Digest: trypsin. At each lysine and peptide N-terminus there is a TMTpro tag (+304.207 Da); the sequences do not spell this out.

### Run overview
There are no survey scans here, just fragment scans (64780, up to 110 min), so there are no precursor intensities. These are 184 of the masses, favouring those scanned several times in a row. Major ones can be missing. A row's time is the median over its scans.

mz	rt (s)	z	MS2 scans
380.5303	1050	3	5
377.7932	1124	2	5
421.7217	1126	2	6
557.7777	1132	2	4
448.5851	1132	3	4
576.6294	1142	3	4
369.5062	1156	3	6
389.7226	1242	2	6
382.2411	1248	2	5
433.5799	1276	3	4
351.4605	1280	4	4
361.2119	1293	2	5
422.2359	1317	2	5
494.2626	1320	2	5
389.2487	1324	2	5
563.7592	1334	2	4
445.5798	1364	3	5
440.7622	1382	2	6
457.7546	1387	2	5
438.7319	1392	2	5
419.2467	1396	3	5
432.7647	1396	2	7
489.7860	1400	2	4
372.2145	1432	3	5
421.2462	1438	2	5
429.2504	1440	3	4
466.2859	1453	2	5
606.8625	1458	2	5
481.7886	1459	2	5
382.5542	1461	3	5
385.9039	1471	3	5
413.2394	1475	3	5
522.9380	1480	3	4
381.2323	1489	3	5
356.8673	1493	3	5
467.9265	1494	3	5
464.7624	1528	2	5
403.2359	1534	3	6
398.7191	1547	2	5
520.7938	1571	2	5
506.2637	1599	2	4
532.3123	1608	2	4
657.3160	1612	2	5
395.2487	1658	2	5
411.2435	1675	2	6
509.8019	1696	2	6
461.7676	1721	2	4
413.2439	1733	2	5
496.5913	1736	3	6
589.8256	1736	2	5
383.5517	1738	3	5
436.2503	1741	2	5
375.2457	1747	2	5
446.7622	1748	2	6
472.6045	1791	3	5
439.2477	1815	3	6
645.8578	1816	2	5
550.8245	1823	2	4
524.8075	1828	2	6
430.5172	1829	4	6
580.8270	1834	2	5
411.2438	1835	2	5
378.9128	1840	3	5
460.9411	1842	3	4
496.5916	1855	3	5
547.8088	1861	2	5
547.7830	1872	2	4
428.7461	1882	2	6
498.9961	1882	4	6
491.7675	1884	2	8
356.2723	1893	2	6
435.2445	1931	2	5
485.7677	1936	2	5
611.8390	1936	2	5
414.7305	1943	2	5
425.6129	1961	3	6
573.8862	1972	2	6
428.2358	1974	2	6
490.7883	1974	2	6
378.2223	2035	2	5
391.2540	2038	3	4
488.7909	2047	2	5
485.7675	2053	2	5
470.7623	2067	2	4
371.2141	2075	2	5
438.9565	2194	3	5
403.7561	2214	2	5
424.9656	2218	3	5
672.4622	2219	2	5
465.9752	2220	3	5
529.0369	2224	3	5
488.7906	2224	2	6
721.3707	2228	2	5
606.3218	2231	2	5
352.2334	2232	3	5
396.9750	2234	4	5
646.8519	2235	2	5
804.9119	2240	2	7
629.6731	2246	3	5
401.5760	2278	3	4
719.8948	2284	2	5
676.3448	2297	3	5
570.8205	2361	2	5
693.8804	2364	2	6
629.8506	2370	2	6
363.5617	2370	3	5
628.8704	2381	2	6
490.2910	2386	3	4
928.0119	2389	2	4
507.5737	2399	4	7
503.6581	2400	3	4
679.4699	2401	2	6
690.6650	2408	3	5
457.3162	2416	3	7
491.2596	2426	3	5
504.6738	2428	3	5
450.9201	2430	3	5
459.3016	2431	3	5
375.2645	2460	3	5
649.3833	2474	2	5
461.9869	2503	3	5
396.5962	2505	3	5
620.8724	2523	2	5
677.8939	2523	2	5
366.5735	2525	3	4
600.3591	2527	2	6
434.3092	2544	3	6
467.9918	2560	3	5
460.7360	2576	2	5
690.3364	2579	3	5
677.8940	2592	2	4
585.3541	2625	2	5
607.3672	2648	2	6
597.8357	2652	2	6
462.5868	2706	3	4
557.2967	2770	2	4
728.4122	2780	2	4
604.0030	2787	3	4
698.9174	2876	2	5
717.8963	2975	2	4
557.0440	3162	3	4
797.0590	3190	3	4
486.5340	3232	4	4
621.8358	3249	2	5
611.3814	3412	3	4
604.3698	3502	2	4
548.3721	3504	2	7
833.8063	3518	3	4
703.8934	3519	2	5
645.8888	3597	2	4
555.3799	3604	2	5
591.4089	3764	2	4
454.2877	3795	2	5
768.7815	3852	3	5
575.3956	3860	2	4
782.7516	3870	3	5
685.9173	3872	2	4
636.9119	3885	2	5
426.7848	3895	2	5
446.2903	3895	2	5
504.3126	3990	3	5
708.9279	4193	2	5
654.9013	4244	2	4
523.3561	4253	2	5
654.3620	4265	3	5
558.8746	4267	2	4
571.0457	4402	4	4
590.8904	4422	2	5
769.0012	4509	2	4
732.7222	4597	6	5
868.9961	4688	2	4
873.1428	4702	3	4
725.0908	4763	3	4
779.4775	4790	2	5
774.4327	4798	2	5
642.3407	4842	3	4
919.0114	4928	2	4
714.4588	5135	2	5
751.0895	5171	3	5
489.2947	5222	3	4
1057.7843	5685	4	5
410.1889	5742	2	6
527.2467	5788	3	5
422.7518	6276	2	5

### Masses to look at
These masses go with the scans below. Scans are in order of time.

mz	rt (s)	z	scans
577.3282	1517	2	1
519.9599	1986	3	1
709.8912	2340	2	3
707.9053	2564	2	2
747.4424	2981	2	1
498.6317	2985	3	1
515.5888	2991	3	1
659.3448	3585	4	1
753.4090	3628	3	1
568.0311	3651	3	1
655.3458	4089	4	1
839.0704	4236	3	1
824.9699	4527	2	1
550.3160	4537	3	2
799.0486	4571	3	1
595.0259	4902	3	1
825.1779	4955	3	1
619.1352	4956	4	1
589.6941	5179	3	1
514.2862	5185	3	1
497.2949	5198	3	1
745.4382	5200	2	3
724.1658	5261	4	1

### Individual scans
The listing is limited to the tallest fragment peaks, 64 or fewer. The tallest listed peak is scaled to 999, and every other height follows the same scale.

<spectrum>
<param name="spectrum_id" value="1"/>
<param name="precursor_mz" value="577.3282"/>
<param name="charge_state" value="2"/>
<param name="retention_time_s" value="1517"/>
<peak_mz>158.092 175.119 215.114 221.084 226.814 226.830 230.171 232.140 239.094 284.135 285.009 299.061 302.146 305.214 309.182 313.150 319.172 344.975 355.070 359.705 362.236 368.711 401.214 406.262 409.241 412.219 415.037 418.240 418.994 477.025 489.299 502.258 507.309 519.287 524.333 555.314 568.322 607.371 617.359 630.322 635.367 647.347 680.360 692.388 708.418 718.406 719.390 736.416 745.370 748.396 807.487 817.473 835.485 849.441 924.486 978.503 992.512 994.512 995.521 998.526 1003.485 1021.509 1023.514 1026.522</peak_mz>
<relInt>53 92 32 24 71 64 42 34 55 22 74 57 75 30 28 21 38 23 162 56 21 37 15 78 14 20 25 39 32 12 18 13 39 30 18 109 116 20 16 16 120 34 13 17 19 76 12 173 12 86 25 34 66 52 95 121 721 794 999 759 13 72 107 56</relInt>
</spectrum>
Best match: TTQTVSGR
P(correct): 0.99
Close rivals: none close
Fragment assignments:
- 158.09: y1-NH3
- 175.12: y1
- 215.11: y2-NH3
- 232.14: y2
- 302.15: y3-NH3
- 305.21: tag ion
- 319.17: y3
- 401.21: y4-NH3
- 406.26: b1
- 418.24: y4
- 489.30: b2-H2O
- 502.26: y5-NH3
- 507.31: b2
- 519.29: y5
- 568.32: precursor-H2O(2+)
- 607.37: a3
- 617.36: b3-H2O
- 630.32: y6-NH3
- 635.37: b3
- 647.35: y6
- 708.42: a4
- 718.41: b4-H2O
- 719.39: b4-NH3
- 736.42: b4
- 748.40: y7
- 807.49: a5
- 817.47: b5-H2O
- 835.49: b5

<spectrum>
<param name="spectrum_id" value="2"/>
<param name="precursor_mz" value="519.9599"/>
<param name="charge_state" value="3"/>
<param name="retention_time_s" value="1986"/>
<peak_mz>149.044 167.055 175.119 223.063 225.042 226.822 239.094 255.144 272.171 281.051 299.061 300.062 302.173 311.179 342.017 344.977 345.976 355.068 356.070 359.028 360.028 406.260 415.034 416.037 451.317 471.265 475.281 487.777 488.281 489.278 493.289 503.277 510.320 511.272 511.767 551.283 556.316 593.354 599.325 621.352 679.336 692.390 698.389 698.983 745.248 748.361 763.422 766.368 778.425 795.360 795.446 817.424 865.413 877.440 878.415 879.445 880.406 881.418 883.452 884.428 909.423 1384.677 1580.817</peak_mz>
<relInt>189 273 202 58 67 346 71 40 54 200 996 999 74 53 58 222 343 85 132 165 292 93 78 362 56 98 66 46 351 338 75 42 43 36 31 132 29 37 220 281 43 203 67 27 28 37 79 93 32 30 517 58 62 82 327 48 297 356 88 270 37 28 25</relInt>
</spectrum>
Best match: TSQAAPVQAQPR
P(correct): 0.99
Close rivals: none close
Fragment assignments:
- 175.12: y1
- 255.14: y2-NH3
- 272.17: y2
- 406.26: b1
- 471.27: y4
- 475.28: b2-H2O
- 493.29: b2
- 593.35: a3
- 599.33: y5
- 621.35: b3
- 692.39: b4
- 698.39: y6
- 763.42: b5
- 778.43: y7-NH3
- 795.45: y7

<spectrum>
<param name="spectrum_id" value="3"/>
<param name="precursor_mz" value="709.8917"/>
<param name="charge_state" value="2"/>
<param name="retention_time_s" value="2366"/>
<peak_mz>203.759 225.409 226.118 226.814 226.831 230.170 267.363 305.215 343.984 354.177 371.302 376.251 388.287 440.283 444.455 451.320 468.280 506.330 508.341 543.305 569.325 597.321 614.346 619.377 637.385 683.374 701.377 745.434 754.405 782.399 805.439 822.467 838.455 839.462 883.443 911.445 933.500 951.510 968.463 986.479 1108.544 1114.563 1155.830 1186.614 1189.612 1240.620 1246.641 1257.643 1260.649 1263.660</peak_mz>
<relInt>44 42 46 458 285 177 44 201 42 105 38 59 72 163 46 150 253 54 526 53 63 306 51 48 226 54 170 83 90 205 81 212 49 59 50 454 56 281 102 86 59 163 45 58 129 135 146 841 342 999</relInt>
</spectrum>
Best match: YENAEGK
P(correct): 0.98
Close rivals: none close
Fragment assignments:
- 305.22: tag ion
- 440.28: a1
- 451.32: y1
- 468.28: b1
- 508.34: y2
- 569.33: a2
- 597.32: b2
- 619.38: y3-H2O
- 637.39: y3
- 683.37: a3
- 701.38: precursor-NH3(2+)
- 754.41: a4
- 782.40: b4
- 805.44: y5-NH3
- 822.47: y5
- 911.45: b5
- 933.50: y6-H2O
- 951.51: y6
- 968.46: b6

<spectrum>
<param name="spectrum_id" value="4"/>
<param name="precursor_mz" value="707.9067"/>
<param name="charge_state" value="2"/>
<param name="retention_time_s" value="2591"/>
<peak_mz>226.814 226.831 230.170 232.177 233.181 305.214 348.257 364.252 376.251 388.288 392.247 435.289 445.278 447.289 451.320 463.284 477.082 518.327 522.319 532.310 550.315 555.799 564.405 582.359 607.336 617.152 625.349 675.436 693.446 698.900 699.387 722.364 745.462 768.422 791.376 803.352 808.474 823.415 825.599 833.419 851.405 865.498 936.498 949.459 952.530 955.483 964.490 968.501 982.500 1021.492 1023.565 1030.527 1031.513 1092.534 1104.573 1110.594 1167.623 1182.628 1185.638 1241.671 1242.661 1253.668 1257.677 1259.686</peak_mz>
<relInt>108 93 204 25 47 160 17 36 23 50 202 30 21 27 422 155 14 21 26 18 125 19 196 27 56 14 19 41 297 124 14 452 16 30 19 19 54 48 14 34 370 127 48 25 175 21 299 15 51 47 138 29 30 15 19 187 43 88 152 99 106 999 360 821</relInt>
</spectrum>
Best match: SASGDELK
P(correct): 0.99
Close rivals: none close
Fragment assignments:
- 305.21: tag ion
- 364.25: a1
- 392.25: b1
- 435.29: a2
- 445.28: b2-H2O
- 451.32: y1
- 463.28: b2
- 522.32: a3
- 532.31: b3-H2O
- 550.32: b3
- 564.41: y2
- 607.34: b4
- 675.44: y3-H2O
- 693.45: y3
- 698.90: precursor-H2O(2+)
- 699.39: precursor-NH3(2+)
- 722.36: b5
- 808.47: y4
- 823.42: a6
- 851.41: b6
- 865.50: y5
- 936.50: a7
- 952.53: y6
- 964.49: b7
- 1023.57: y7

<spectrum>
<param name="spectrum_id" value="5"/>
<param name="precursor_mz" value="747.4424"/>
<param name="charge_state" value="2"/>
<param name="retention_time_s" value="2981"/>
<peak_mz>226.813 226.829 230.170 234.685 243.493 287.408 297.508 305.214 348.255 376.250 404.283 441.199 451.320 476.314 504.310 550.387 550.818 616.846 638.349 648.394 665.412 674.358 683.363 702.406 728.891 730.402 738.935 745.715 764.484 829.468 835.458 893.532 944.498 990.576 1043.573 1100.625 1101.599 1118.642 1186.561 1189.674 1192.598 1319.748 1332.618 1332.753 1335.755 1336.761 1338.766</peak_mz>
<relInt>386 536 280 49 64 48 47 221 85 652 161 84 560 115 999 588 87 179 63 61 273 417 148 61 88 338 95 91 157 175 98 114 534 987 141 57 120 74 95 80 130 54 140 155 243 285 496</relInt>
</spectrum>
Best match: AQPEVDVK
P(correct): 0.99
Close rivals: none close
Fragment assignments:
- 305.21: tag ion
- 348.26: a1
- 376.25: b1
- 441.20: internal PEVD
- 451.32: y1
- 476.31: a2
- 504.31: b2
- 550.39: y2
- 550.82: y7-H2O(2+)
- 648.39: y3-NH3
- 665.41: y3
- 702.41: a4
- 730.40: b4
- 738.94: precursor-NH3(2+)
- 764.48: y4
- 829.47: b5
- 893.53: y5
- 944.50: b6
- 990.58: y6
- 1043.57: b7
- 1100.63: y7-H2O
- 1101.60: y7-NH3
- 1118.64: y7

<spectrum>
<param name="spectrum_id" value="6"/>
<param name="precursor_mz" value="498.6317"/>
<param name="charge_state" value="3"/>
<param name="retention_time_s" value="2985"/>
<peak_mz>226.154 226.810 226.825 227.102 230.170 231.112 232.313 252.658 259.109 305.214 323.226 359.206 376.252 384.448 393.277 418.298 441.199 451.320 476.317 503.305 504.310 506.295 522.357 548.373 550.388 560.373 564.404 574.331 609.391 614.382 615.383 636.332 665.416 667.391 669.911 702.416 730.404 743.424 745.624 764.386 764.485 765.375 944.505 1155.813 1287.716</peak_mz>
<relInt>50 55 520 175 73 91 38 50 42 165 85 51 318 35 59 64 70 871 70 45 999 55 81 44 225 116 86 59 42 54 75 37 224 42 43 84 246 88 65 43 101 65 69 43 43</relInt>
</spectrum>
The same neutral mass as scan 5, at another charge and at about the same time. Shared peaks include scan 5's b1, b2, b4, b6, y1, y2, y3 and y4.
Best match: AQPEVDVK
P(correct): 0.99
Close rivals: none close
Fragment assignments:
- 227.10: internal PE
- 305.21: tag ion
- 376.25: b1
- 441.20: internal PEVD
- 451.32: y1
- 476.32: a2
- 504.31: b2
- 550.39: y2
- 665.42: y3
- 702.42: a4
- 730.40: b4
- 764.49: y4
- 944.51: b6

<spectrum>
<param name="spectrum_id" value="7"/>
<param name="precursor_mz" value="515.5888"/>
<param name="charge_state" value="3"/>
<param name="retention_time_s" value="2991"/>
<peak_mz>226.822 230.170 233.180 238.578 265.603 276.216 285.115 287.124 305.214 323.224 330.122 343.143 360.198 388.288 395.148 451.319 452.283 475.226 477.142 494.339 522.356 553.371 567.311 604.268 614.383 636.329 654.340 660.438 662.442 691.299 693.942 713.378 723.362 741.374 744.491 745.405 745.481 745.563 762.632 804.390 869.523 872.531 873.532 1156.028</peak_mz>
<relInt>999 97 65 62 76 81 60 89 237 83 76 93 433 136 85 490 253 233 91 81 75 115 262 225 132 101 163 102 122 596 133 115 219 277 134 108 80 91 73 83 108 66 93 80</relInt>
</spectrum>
Best match: FN(deam)SSLSEDGQR
P(correct): 0.99
Close rivals: none close
Fragment assignments:
- 305.21: tag ion
- 360.20: y3
- 452.28: b1
- 475.23: y4
- 567.31: b2
- 604.27: y5
- 636.33: b3-H2O
- 654.34: b3
- 691.30: y6
- 713.38: a4
- 723.36: b4-H2O
- 741.37: b4
- 804.39: y7

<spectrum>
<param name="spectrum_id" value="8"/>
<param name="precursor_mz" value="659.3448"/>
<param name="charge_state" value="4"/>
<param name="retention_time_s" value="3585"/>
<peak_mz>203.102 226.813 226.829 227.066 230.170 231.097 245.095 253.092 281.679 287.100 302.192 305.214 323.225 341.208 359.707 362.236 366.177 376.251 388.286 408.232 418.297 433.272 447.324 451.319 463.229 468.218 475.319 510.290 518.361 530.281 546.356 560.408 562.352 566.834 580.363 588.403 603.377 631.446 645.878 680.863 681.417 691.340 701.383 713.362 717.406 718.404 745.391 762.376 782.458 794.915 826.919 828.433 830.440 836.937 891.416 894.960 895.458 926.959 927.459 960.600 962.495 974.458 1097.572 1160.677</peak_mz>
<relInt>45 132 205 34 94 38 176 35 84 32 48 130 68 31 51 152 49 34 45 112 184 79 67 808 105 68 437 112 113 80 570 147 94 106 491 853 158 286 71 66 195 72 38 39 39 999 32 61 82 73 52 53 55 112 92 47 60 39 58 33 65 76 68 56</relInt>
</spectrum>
Best match: GLQDPM(ox)PIDHIDAETTEK
P(correct): 0.99
Close rivals: none close
Fragment assignments:
- 203.10: internal TT
- 231.10: internal ET
- 245.10: internal PM(ox)
- 253.09: internal DH
- 281.68: y2-H2O(2+)
- 305.21: tag ion
- 341.21: y3(2+)
- 362.24: b1
- 366.18: internal IDH
- 447.32: a2
- 451.32: y1
- 463.23: internal PIDH
- 475.32: b2
- 562.35: y2-H2O
- 580.36: y2
- 603.38: b3
- 681.42: y3
- 691.34: internal PIDHID
- 701.38: b4-NH3
- 718.40: b4
- 782.46: y4
- 826.92: b12(2+)
- 828.43: y12-NH3(2+)
- 836.94: y12(2+)
- 926.96: b14(2+)
- 927.46: b14(2+) isotope
- 962.50: b6
- 1097.57: y7

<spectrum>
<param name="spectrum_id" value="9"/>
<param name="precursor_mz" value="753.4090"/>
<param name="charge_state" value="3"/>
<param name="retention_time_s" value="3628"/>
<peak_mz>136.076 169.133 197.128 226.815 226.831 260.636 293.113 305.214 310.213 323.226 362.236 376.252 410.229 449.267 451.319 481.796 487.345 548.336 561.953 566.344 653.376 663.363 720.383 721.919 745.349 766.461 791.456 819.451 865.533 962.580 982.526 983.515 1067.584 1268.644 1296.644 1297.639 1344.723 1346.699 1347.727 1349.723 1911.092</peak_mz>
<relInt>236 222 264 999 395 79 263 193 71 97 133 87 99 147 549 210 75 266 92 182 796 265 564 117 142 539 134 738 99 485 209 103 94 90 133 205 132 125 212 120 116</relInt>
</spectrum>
Best match: GSVN(deam)GVYEGQPVISDK
P(correct): 0.99
Close rivals: none close
Fragment assignments:
- 136.08: imm(Y)
- 169.13: internal PV-CO
- 197.13: internal PV
- 293.11: internal YE
- 305.21: tag ion
- 310.21: internal PVI
- 362.24: b1
- 449.27: b2
- 451.32: y1
- 481.80: y6(2+)
- 548.34: b3
- 566.34: y2
- 653.38: y3
- 663.36: b4
- 720.38: b5
- 766.46: y4
- 791.46: a6
- 819.45: b6
- 865.53: y5
- 962.58: y6
- 1268.64: a10
- 1296.64: b10
- 1297.64: b10 isotope

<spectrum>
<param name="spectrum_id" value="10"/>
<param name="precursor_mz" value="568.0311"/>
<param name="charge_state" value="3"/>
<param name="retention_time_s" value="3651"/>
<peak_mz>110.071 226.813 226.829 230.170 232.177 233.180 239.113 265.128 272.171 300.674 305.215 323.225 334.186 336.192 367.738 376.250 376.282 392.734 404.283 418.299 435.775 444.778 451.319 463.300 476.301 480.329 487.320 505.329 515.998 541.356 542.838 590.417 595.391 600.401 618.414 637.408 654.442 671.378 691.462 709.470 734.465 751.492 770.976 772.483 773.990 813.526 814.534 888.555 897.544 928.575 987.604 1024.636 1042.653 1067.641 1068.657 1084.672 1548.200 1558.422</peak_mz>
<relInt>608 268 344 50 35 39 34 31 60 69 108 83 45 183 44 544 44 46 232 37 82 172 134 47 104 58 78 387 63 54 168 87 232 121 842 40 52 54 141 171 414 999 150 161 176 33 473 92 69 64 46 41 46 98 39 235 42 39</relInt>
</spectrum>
Best match: VTIPVHPIIRPR
P(correct): 0.99
Close rivals: none close
Fragment assignments:
- 110.07: imm(H)
- 272.17: y2
- 305.22: tag ion
- 334.19: internal PVH
- 367.74: y6-NH3(2+)
- 376.25: y6(2+)
- 404.28: b1
- 444.78: y7(2+)
- 476.30: b6(2+)
- 480.33: internal PIIR
- 487.32: b2-H2O
- 505.33: b2
- 541.36: y4
- 542.84: y9(2+)
- 590.42: a3
- 600.40: b3-H2O
- 618.41: b3
- 637.41: y5-NH3
- 654.44: y5
- 734.47: y6-NH3
- 751.49: y6
- 814.53: b5
- 888.56: y7
- 1067.64: y9-NH3
- 1084.67: y9

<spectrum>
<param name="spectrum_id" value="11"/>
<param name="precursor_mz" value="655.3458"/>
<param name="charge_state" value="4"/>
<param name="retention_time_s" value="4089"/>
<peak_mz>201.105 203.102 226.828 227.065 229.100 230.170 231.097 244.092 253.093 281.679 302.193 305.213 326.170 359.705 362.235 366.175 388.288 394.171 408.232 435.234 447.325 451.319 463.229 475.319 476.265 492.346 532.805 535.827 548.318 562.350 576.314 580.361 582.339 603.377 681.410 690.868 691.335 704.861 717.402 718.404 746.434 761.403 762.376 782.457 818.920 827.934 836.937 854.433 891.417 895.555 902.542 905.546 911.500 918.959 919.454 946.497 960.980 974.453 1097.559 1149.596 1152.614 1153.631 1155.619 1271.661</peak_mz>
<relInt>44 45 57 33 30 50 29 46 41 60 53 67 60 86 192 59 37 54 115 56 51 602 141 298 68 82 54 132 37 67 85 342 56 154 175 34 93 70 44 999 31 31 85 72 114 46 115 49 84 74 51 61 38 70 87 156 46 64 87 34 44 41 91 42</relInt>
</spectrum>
Relative to scan 8, this peptide measures about 16.00 Da lighter. The peaks in common include scan 8's b3, b4, y1, y2, y3, y4, y7 and y12(2+). Moved by the same mass, divided by the ion's charge: that scan's b6 to 946.50, b12(2+) to 818.92, b14(2+) to 918.96.
Best match: GLQDPMPIDHIDAETTEK
P(correct): 0.99
Close rivals: none close
Fragment assignments:
- 201.11: internal PM-CO
- 203.10: internal TT
- 229.10: internal PM
- 231.10: internal ET
- 244.09: internal QD
- 253.09: internal DH
- 281.68: y2-H2O(2+)
- 305.21: tag ion
- 326.17: internal PID
- 362.24: b1
- 366.18: internal IDH
- 447.33: a2
- 451.32: y1
- 463.23: internal PIDH
- 475.32: b2
- 562.35: y2-H2O
- 576.31: internal PIDHI
- 580.36: y2
- 603.38: b3
- 681.41: y3
- 691.34: internal PIDHID
- 704.86: b10(2+)
- 718.40: b4
- 761.40: b11(2+)
- 782.46: y4
- 818.92: b12(2+)
- 827.93: y12-H2O(2+)
- 836.94: y12(2+)
- 854.43: b13(2+)
- 911.50: y5
- 918.96: b14(2+)
- 919.45: b14(2+) isotope
- 946.50: b6
- 1097.56: y7
- 1271.66: b9

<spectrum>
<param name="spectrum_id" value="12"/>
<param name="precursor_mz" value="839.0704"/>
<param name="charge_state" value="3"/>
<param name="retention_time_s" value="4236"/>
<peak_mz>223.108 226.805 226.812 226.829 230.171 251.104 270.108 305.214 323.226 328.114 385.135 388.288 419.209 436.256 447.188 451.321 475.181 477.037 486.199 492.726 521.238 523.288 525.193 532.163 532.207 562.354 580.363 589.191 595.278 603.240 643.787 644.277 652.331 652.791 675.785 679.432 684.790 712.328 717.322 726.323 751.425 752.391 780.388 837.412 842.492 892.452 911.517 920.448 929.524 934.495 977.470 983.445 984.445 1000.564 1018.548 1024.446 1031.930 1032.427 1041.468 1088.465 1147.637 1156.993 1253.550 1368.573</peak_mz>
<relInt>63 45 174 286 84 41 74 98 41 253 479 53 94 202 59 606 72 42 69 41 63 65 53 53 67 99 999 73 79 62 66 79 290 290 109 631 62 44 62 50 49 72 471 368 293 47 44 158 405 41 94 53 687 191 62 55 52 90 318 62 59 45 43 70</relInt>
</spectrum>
Best match: MSEQGM(ox)GPDDFASYVEK
P(correct): 0.99
Close rivals: none close
Fragment assignments:
- 223.11: internal SY-CO
- 251.10: internal SY
- 270.11: internal GPD
- 305.21: tag ion
- 328.11: internal PDD
- 385.14: internal GPDD
- 436.26: b1
- 451.32: y1
- 475.18: internal PDDF
- 523.29: b2
- 562.35: y2-H2O
- 580.36: y2
- 652.33: b3
- 679.43: y3
- 752.39: a4
- 780.39: b4
- 837.41: b5
- 842.49: y4
- 911.52: y5-H2O
- 920.45: b6-CH4SO
- 929.52: y5
- 977.47: b7-CH4SO
- 984.45: b6
- 1000.56: y6
- 1024.45: b7-NH3
- 1041.47: b7
- 1147.64: y7
- 1253.55: b9
- 1368.57: b10

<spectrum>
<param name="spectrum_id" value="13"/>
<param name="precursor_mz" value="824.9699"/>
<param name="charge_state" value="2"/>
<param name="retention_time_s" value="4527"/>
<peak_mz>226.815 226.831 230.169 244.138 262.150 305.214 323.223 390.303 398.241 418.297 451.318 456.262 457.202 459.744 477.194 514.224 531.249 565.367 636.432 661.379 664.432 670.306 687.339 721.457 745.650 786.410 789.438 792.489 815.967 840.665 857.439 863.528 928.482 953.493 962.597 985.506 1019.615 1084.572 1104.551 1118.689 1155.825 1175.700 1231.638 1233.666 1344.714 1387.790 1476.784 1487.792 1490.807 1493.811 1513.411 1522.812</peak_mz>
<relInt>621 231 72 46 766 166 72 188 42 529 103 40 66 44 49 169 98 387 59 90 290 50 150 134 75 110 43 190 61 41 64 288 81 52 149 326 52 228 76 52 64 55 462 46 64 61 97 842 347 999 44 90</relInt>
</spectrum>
Best match: LFVGAAVGVGPDSR
P(correct): 0.99
Close rivals: none close
Fragment assignments:
- 244.14: y2-H2O
- 262.15: y2
- 305.21: tag ion
- 390.30: a1
- 418.30: b1
- 457.20: y4-NH3
- 514.22: y5-NH3
- 531.25: y5
- 565.37: b2
- 636.43: a3
- 664.43: b3
- 670.31: y7-NH3
- 687.34: y7
- 721.46: b4
- 786.41: y8
- 792.49: b5
- 815.97: precursor-H2O(2+)
- 857.44: y9
- 863.53: b6
- 928.48: y10
- 962.60: b7
- 985.51: y11
- 1019.62: b8
- 1084.57: y12
- 1118.69: b9
- 1175.70: b10
- 1231.64: y13
- 1387.79: b12

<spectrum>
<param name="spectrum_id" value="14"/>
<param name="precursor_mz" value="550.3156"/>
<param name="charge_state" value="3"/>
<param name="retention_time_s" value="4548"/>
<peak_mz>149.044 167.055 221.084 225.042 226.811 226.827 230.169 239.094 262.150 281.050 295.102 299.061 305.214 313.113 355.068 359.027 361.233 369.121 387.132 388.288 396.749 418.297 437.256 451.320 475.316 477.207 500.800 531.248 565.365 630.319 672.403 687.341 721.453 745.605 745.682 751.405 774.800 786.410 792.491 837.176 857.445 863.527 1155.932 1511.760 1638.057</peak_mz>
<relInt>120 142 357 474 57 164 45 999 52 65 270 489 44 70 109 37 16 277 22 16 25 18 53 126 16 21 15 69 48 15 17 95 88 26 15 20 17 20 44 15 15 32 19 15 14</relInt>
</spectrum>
The same neutral mass as scan 13, at another charge and at about the same time. The peaks in common include that scan's b4, b5, b6, y2, y5, y7, y8 and y9.
Best match: LFVGAAVGVGPDSR
P(correct): 0.90
Close rivals: none close
Fragment assignments:
- 262.15: y2
- 305.21: tag ion
- 418.30: b1
- 531.25: y5
- 565.37: b2
- 630.32: y6
- 687.34: y7
- 721.45: b4
- 786.41: y8
- 792.49: b5
- 857.45: y9
- 863.53: b6

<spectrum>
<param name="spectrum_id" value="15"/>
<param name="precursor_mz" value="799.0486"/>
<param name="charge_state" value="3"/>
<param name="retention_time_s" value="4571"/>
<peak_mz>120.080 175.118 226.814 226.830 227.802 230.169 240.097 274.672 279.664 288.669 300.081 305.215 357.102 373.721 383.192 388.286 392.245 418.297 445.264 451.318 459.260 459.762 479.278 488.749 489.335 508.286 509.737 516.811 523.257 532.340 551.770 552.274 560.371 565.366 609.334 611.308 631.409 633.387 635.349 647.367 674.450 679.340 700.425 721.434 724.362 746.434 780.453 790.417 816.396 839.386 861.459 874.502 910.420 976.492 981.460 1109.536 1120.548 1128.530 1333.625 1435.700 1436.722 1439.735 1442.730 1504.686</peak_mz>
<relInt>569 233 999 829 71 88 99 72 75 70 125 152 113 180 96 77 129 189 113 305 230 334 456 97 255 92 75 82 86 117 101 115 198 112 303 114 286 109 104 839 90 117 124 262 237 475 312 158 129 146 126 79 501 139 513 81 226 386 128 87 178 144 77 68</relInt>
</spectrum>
Best match: SSPAVDDSGFFAADDTGYLR
P(correct): 0.99
Close rivals: none close
Fragment assignments:
- 120.08: imm(F)
- 175.12: y1
- 305.22: tag ion
- 383.19: internal PAVD
- 392.25: b1
- 479.28: b2
- 508.29: y4
- 609.33: y5
- 647.37: b4
- 724.36: y6
- 746.43: b5
- 839.39: y7
- 861.46: b6
- 910.42: y8
- 976.49: b7
- 981.46: y9
- 1120.55: b9
- 1128.53: y10

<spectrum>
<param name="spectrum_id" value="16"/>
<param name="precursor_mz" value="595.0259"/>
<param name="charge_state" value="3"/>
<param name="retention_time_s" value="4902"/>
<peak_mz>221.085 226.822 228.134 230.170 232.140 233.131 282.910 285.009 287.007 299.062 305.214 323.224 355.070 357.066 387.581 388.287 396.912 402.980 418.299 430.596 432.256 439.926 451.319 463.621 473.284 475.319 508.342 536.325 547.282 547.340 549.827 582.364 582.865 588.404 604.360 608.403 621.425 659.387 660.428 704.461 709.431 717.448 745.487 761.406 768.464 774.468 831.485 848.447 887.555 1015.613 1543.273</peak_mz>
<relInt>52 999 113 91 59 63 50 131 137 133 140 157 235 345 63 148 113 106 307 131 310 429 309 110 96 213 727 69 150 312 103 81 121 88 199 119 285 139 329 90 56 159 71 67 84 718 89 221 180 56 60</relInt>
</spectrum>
Best match: LEINLQM(ox)LGK
P(correct): 0.99
Close rivals: none close
Fragment assignments:
- 305.21: tag ion
- 418.30: b1
- 451.32: y1
- 508.34: y2
- 547.34: b2
- 621.43: y3
- 660.43: b3
- 704.46: y4-CH4SO
- 768.46: y4
- 774.47: b4
- 887.56: b5
- 1015.61: b6

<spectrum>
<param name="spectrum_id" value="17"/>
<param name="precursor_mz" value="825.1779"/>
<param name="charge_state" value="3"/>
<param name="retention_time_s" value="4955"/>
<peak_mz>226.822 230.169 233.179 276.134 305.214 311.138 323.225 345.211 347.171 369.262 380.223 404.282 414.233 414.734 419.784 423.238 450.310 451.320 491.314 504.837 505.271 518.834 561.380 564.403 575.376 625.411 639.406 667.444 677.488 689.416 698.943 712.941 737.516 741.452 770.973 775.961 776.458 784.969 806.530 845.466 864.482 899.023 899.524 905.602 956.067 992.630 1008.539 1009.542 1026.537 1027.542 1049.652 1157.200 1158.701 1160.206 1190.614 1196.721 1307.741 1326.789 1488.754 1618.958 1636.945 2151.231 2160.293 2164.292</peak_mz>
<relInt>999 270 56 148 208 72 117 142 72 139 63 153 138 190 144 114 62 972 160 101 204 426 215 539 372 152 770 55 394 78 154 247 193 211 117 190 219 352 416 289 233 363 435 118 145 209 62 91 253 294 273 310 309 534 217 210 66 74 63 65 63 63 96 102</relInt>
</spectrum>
Best match: KTPTLQFGSVELLK
P(correct): 0.99
Close rivals: none close
Fragment assignments:
- 276.13: internal QF
- 305.21: tag ion
- 369.26: b1(2+)
- 419.78: b2(2+)
- 451.32: y1
- 518.83: b4(2+)
- 564.40: y2
- 575.38: b5(2+)
- 639.41: b6(2+)
- 677.49: y3
- 712.94: b7(2+)
- 737.52: b1
- 741.45: b8(2+)
- 775.96: b9-H2O(2+)
- 776.46: b9-NH3(2+)
- 784.97: b9(2+)
- 806.53: y4
- 899.02: b11(2+)
- 899.52: b11(2+) isotope
- 905.60: y5
- 992.63: y6
- 1049.65: y7
- 1196.72: y8
- 1307.74: y9-NH3

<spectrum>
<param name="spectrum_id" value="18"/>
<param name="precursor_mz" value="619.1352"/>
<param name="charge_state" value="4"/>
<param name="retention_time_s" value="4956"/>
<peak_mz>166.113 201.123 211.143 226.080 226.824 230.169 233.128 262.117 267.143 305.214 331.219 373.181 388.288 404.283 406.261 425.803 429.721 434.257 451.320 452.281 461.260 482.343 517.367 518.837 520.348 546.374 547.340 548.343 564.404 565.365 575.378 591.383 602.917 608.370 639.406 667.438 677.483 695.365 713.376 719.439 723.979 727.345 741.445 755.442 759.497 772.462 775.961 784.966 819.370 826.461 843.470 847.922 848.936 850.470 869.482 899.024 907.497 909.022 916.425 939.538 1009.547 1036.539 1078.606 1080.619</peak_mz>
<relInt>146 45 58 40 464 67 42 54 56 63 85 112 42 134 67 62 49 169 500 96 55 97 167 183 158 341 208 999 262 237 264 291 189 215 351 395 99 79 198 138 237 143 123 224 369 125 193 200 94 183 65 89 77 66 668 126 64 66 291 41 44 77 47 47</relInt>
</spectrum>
Same neutral mass as scan 17, in a different charge state and at about the same time. Shared peaks include scan 17's b5(2+), b6(2+), b8(2+), b9(2+), b11(2+), y1, y2 and y3.
Best match: KTPTLQFGSVELLK
P(correct): 0.99
Close rivals: none close
Fragment assignments:
- 305.21: tag ion
- 451.32: y1
- 518.84: b4(2+)
- 564.40: y2
- 575.38: b5(2+)
- 639.41: b6(2+)
- 677.48: y3
- 719.44: y10(2+)
- 741.45: b8(2+)
- 775.96: b9-H2O(2+)
- 784.97: b9(2+)
- 899.02: b11(2+)

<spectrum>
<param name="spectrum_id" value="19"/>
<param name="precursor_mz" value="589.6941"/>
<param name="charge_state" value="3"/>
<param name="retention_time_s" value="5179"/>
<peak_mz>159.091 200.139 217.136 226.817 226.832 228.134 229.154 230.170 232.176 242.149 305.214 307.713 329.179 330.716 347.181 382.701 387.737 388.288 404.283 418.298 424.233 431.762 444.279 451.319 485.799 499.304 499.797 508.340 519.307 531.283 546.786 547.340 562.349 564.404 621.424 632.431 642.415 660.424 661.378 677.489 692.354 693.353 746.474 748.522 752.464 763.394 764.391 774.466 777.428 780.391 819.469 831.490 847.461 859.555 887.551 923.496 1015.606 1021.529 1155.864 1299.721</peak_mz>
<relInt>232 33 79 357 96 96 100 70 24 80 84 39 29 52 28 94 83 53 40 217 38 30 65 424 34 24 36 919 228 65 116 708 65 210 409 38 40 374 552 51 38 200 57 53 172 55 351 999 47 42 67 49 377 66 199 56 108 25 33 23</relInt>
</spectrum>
Compared with scan 16, this peptide measures about 16.00 Da lighter. The peaks in common include scan 16's b2, b3, b4, b5, b6, y1, y2 and y3. Moved by the same mass: scan 16's y4 to 752.46.
Best match: LEINLQMLGK
P(correct): 0.99
Close rivals: none close
Fragment assignments:
- 200.14: internal IN-CO
- 228.13: internal IN
- 242.15: internal LQ
- 305.21: tag ion
- 418.30: b1
- 451.32: y1
- 508.34: y2
- 547.34: b2
- 621.42: y3
- 632.43: a3
- 642.42: b3-H2O
- 660.42: b3
- 746.47: a4
- 752.46: y4
- 774.47: b4
- 859.56: a5
- 887.55: b5
- 1015.61: b6
- 1299.72: b9-NH3

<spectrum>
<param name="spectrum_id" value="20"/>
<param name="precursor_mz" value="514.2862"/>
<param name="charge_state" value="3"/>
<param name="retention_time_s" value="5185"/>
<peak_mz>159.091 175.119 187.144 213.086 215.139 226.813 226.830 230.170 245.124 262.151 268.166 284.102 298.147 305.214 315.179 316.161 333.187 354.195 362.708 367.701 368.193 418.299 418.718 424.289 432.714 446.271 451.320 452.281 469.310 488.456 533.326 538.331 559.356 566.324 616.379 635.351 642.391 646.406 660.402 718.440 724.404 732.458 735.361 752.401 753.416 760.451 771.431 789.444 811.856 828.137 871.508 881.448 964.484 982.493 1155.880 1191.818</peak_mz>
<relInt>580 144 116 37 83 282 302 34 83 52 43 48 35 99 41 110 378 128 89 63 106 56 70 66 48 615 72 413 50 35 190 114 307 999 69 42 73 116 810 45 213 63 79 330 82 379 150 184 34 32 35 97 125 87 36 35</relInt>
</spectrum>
Best match: FNWETLIASR
P(correct): 0.99
Close rivals: none close
Fragment assignments:
- 159.09: imm(W)
- 175.12: y1
- 187.14: internal TL-CO
- 215.14: internal TL
- 245.12: y2-NH3
- 262.15: y2
- 305.21: tag ion
- 315.18: y3-H2O
- 316.16: y3-NH3
- 333.19: y3
- 424.29: a1
- 446.27: y4
- 452.28: b1
- 538.33: a2
- 559.36: y5
- 566.32: b2
- 642.39: y6-H2O
- 660.40: y6
- 724.40: a3
- 752.40: b3
- 771.43: y7-H2O
- 789.44: y7
- 881.45: b4
- 964.48: b5-H2O
- 982.49: b5

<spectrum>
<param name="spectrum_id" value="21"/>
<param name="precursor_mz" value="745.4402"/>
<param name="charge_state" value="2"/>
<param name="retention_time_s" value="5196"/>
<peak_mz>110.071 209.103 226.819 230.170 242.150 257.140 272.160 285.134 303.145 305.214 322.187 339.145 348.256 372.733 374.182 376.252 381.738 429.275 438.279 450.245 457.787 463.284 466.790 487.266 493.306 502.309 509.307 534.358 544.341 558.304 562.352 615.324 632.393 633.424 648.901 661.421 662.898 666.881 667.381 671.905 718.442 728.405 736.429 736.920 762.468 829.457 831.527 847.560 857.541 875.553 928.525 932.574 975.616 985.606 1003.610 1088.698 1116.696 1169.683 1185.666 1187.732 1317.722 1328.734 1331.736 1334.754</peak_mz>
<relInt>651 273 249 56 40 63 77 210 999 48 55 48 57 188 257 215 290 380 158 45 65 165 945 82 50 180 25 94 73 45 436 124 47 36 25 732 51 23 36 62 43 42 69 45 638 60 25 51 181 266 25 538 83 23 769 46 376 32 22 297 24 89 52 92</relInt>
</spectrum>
Best match: ASVVTLGALAHF
P(correct): 0.99
Close rivals: none close
Fragment assignments:
- 110.07: imm(H)
- 209.10: internal AH
- 242.15: internal LGA
- 272.16: internal TLG
- 285.13: y2-H2O
- 303.15: y2
- 305.21: tag ion
- 322.19: internal LAH
- 348.26: a1
- 374.18: y3
- 376.25: b1
- 463.28: b2
- 487.27: y4
- 534.36: a3
- 544.34: b3-H2O
- 558.30: y5
- 562.35: b3
- 615.32: y6
- 633.42: a4
- 661.42: b4
- 662.90: b11(2+)
- 728.41: y7
- 736.43: precursor-H2O(2+)
- 736.92: precursor-NH3(2+)
- 762.47: b5
- 829.46: y8
- 847.56: a6
- 857.54: b6-H2O
- 875.55: b6
- 928.53: y9
- 932.57: b7
- 975.62: a8
- 985.61: b8-H2O
- 1003.61: b8
- 1088.70: a9
- 1116.70: b9
- 1187.73: b10

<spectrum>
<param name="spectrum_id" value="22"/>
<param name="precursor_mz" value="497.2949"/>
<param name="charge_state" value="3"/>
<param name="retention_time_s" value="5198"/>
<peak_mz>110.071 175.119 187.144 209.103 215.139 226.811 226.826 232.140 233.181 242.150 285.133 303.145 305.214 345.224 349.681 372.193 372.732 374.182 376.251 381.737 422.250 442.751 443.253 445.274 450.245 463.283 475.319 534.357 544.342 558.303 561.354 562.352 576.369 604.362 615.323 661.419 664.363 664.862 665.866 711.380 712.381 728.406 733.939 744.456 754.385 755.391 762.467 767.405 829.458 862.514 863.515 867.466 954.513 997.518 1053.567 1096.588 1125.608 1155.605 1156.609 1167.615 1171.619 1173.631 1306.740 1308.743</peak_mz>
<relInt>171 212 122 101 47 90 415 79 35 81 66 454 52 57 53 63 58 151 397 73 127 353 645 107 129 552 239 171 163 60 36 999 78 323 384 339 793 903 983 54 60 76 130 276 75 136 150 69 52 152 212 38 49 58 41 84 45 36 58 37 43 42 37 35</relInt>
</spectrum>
Same neutral mass as scan 21, at another charge and at about the same time. The peaks in common include that scan's b4, b5, y2, y3, y5, y6, y7 and y8.
Best match: ASVVTLGALAHF
P(correct): 0.99
Close rivals: none close
Fragment assignments:
- 110.07: imm(H)
- 242.15: internal LGA
- 285.13: y2-H2O
- 303.15: y2
- 305.21: tag ion
- 374.18: y3
- 376.25: b1
- 445.27: b2-H2O
- 463.28: b2
- 534.36: a3
- 544.34: b3-H2O
- 558.30: y5
- 562.35: b3
- 615.32: y6
- 661.42: b4
- 728.41: y7
- 744.46: b5-H2O
- 762.47: b5
- 829.46: y8

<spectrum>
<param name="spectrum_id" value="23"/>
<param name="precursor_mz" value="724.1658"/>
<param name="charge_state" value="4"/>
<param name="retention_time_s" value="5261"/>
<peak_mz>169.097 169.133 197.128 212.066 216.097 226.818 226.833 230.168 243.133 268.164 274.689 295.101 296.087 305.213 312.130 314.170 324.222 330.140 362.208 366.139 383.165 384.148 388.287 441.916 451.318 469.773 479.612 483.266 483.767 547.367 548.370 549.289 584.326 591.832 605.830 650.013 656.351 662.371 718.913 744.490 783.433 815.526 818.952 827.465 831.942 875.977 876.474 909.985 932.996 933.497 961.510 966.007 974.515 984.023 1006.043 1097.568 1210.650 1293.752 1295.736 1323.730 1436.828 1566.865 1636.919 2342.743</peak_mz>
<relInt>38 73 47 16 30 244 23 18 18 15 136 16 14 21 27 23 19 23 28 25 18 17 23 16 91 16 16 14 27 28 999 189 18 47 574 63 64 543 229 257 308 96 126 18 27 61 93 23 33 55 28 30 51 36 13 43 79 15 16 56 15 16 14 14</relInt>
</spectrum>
Best match: RFDTAAMLILEANNTIAPVPK
P(correct): 0.99
Close rivals: none close
Fragment assignments:
- 169.10: internal AP
- 169.13: internal PV-CO
- 197.13: internal PV
- 216.10: internal NT
- 243.13: internal LE
- 268.16: internal APV
- 274.69: y2(2+)
- 305.21: tag ion
- 312.13: internal NNT-H2O
- 314.17: internal LEA
- 324.22: y3(2+)
- 330.14: internal NNT
- 362.21: b3(2+)
- 451.32: y1
- 483.77: b6(2+)
- 548.37: y2
- 549.29: b7(2+)
- 605.83: b8(2+)
- 662.37: b9(2+)
- 718.91: b10(2+)
- 744.49: y4
- 783.43: b11(2+)
- 815.53: y5
- 818.95: b12(2+)
- 875.98: b13(2+)
- 876.47: b13(2+) isotope
- 933.00: b14(2+)
- 933.50: b14(2+) isotope
- 974.52: b15-H2O(2+)
- 1097.57: b7
- 1210.65: b8
- 1295.74: a9
- 1323.73: b9
- 1436.83: b10

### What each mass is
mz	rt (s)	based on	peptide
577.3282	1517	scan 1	TTQTVSGR
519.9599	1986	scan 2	TSQAAPVQAQPR
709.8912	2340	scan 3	YENAEGK
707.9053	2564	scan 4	SASGDELK
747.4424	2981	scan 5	AQPEVDVK
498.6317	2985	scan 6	AQPEVDVK
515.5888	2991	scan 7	FN(deam)SSLSEDGQR
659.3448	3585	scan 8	GLQDPM(ox)PIDHIDAETTEK
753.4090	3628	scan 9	GSVN(deam)GVYEGQPVISDK
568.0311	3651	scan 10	VTIPVHPIIRPR
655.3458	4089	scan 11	GLQDPMPIDHIDAETTEK
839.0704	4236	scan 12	MSEQGM(ox)GPDDFASYVEK
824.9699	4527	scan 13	LFVGAAVGVGPDSR
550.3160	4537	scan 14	LFVGAAVGVGPDSR
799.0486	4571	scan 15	SSPAVDDSGFFAADDTGYLR
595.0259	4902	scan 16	LEINLQM(ox)LGK
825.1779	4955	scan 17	KTPTLQFGSVELLK
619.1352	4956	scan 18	KTPTLQFGSVELLK
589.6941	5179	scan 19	LEINLQMLGK
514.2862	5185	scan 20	FNWETLIASR
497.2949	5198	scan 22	ASVVTLGALAHF
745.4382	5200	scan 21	ASVVTLGALAHF
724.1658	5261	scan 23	RFDTAAMLILEANNTIAPVPK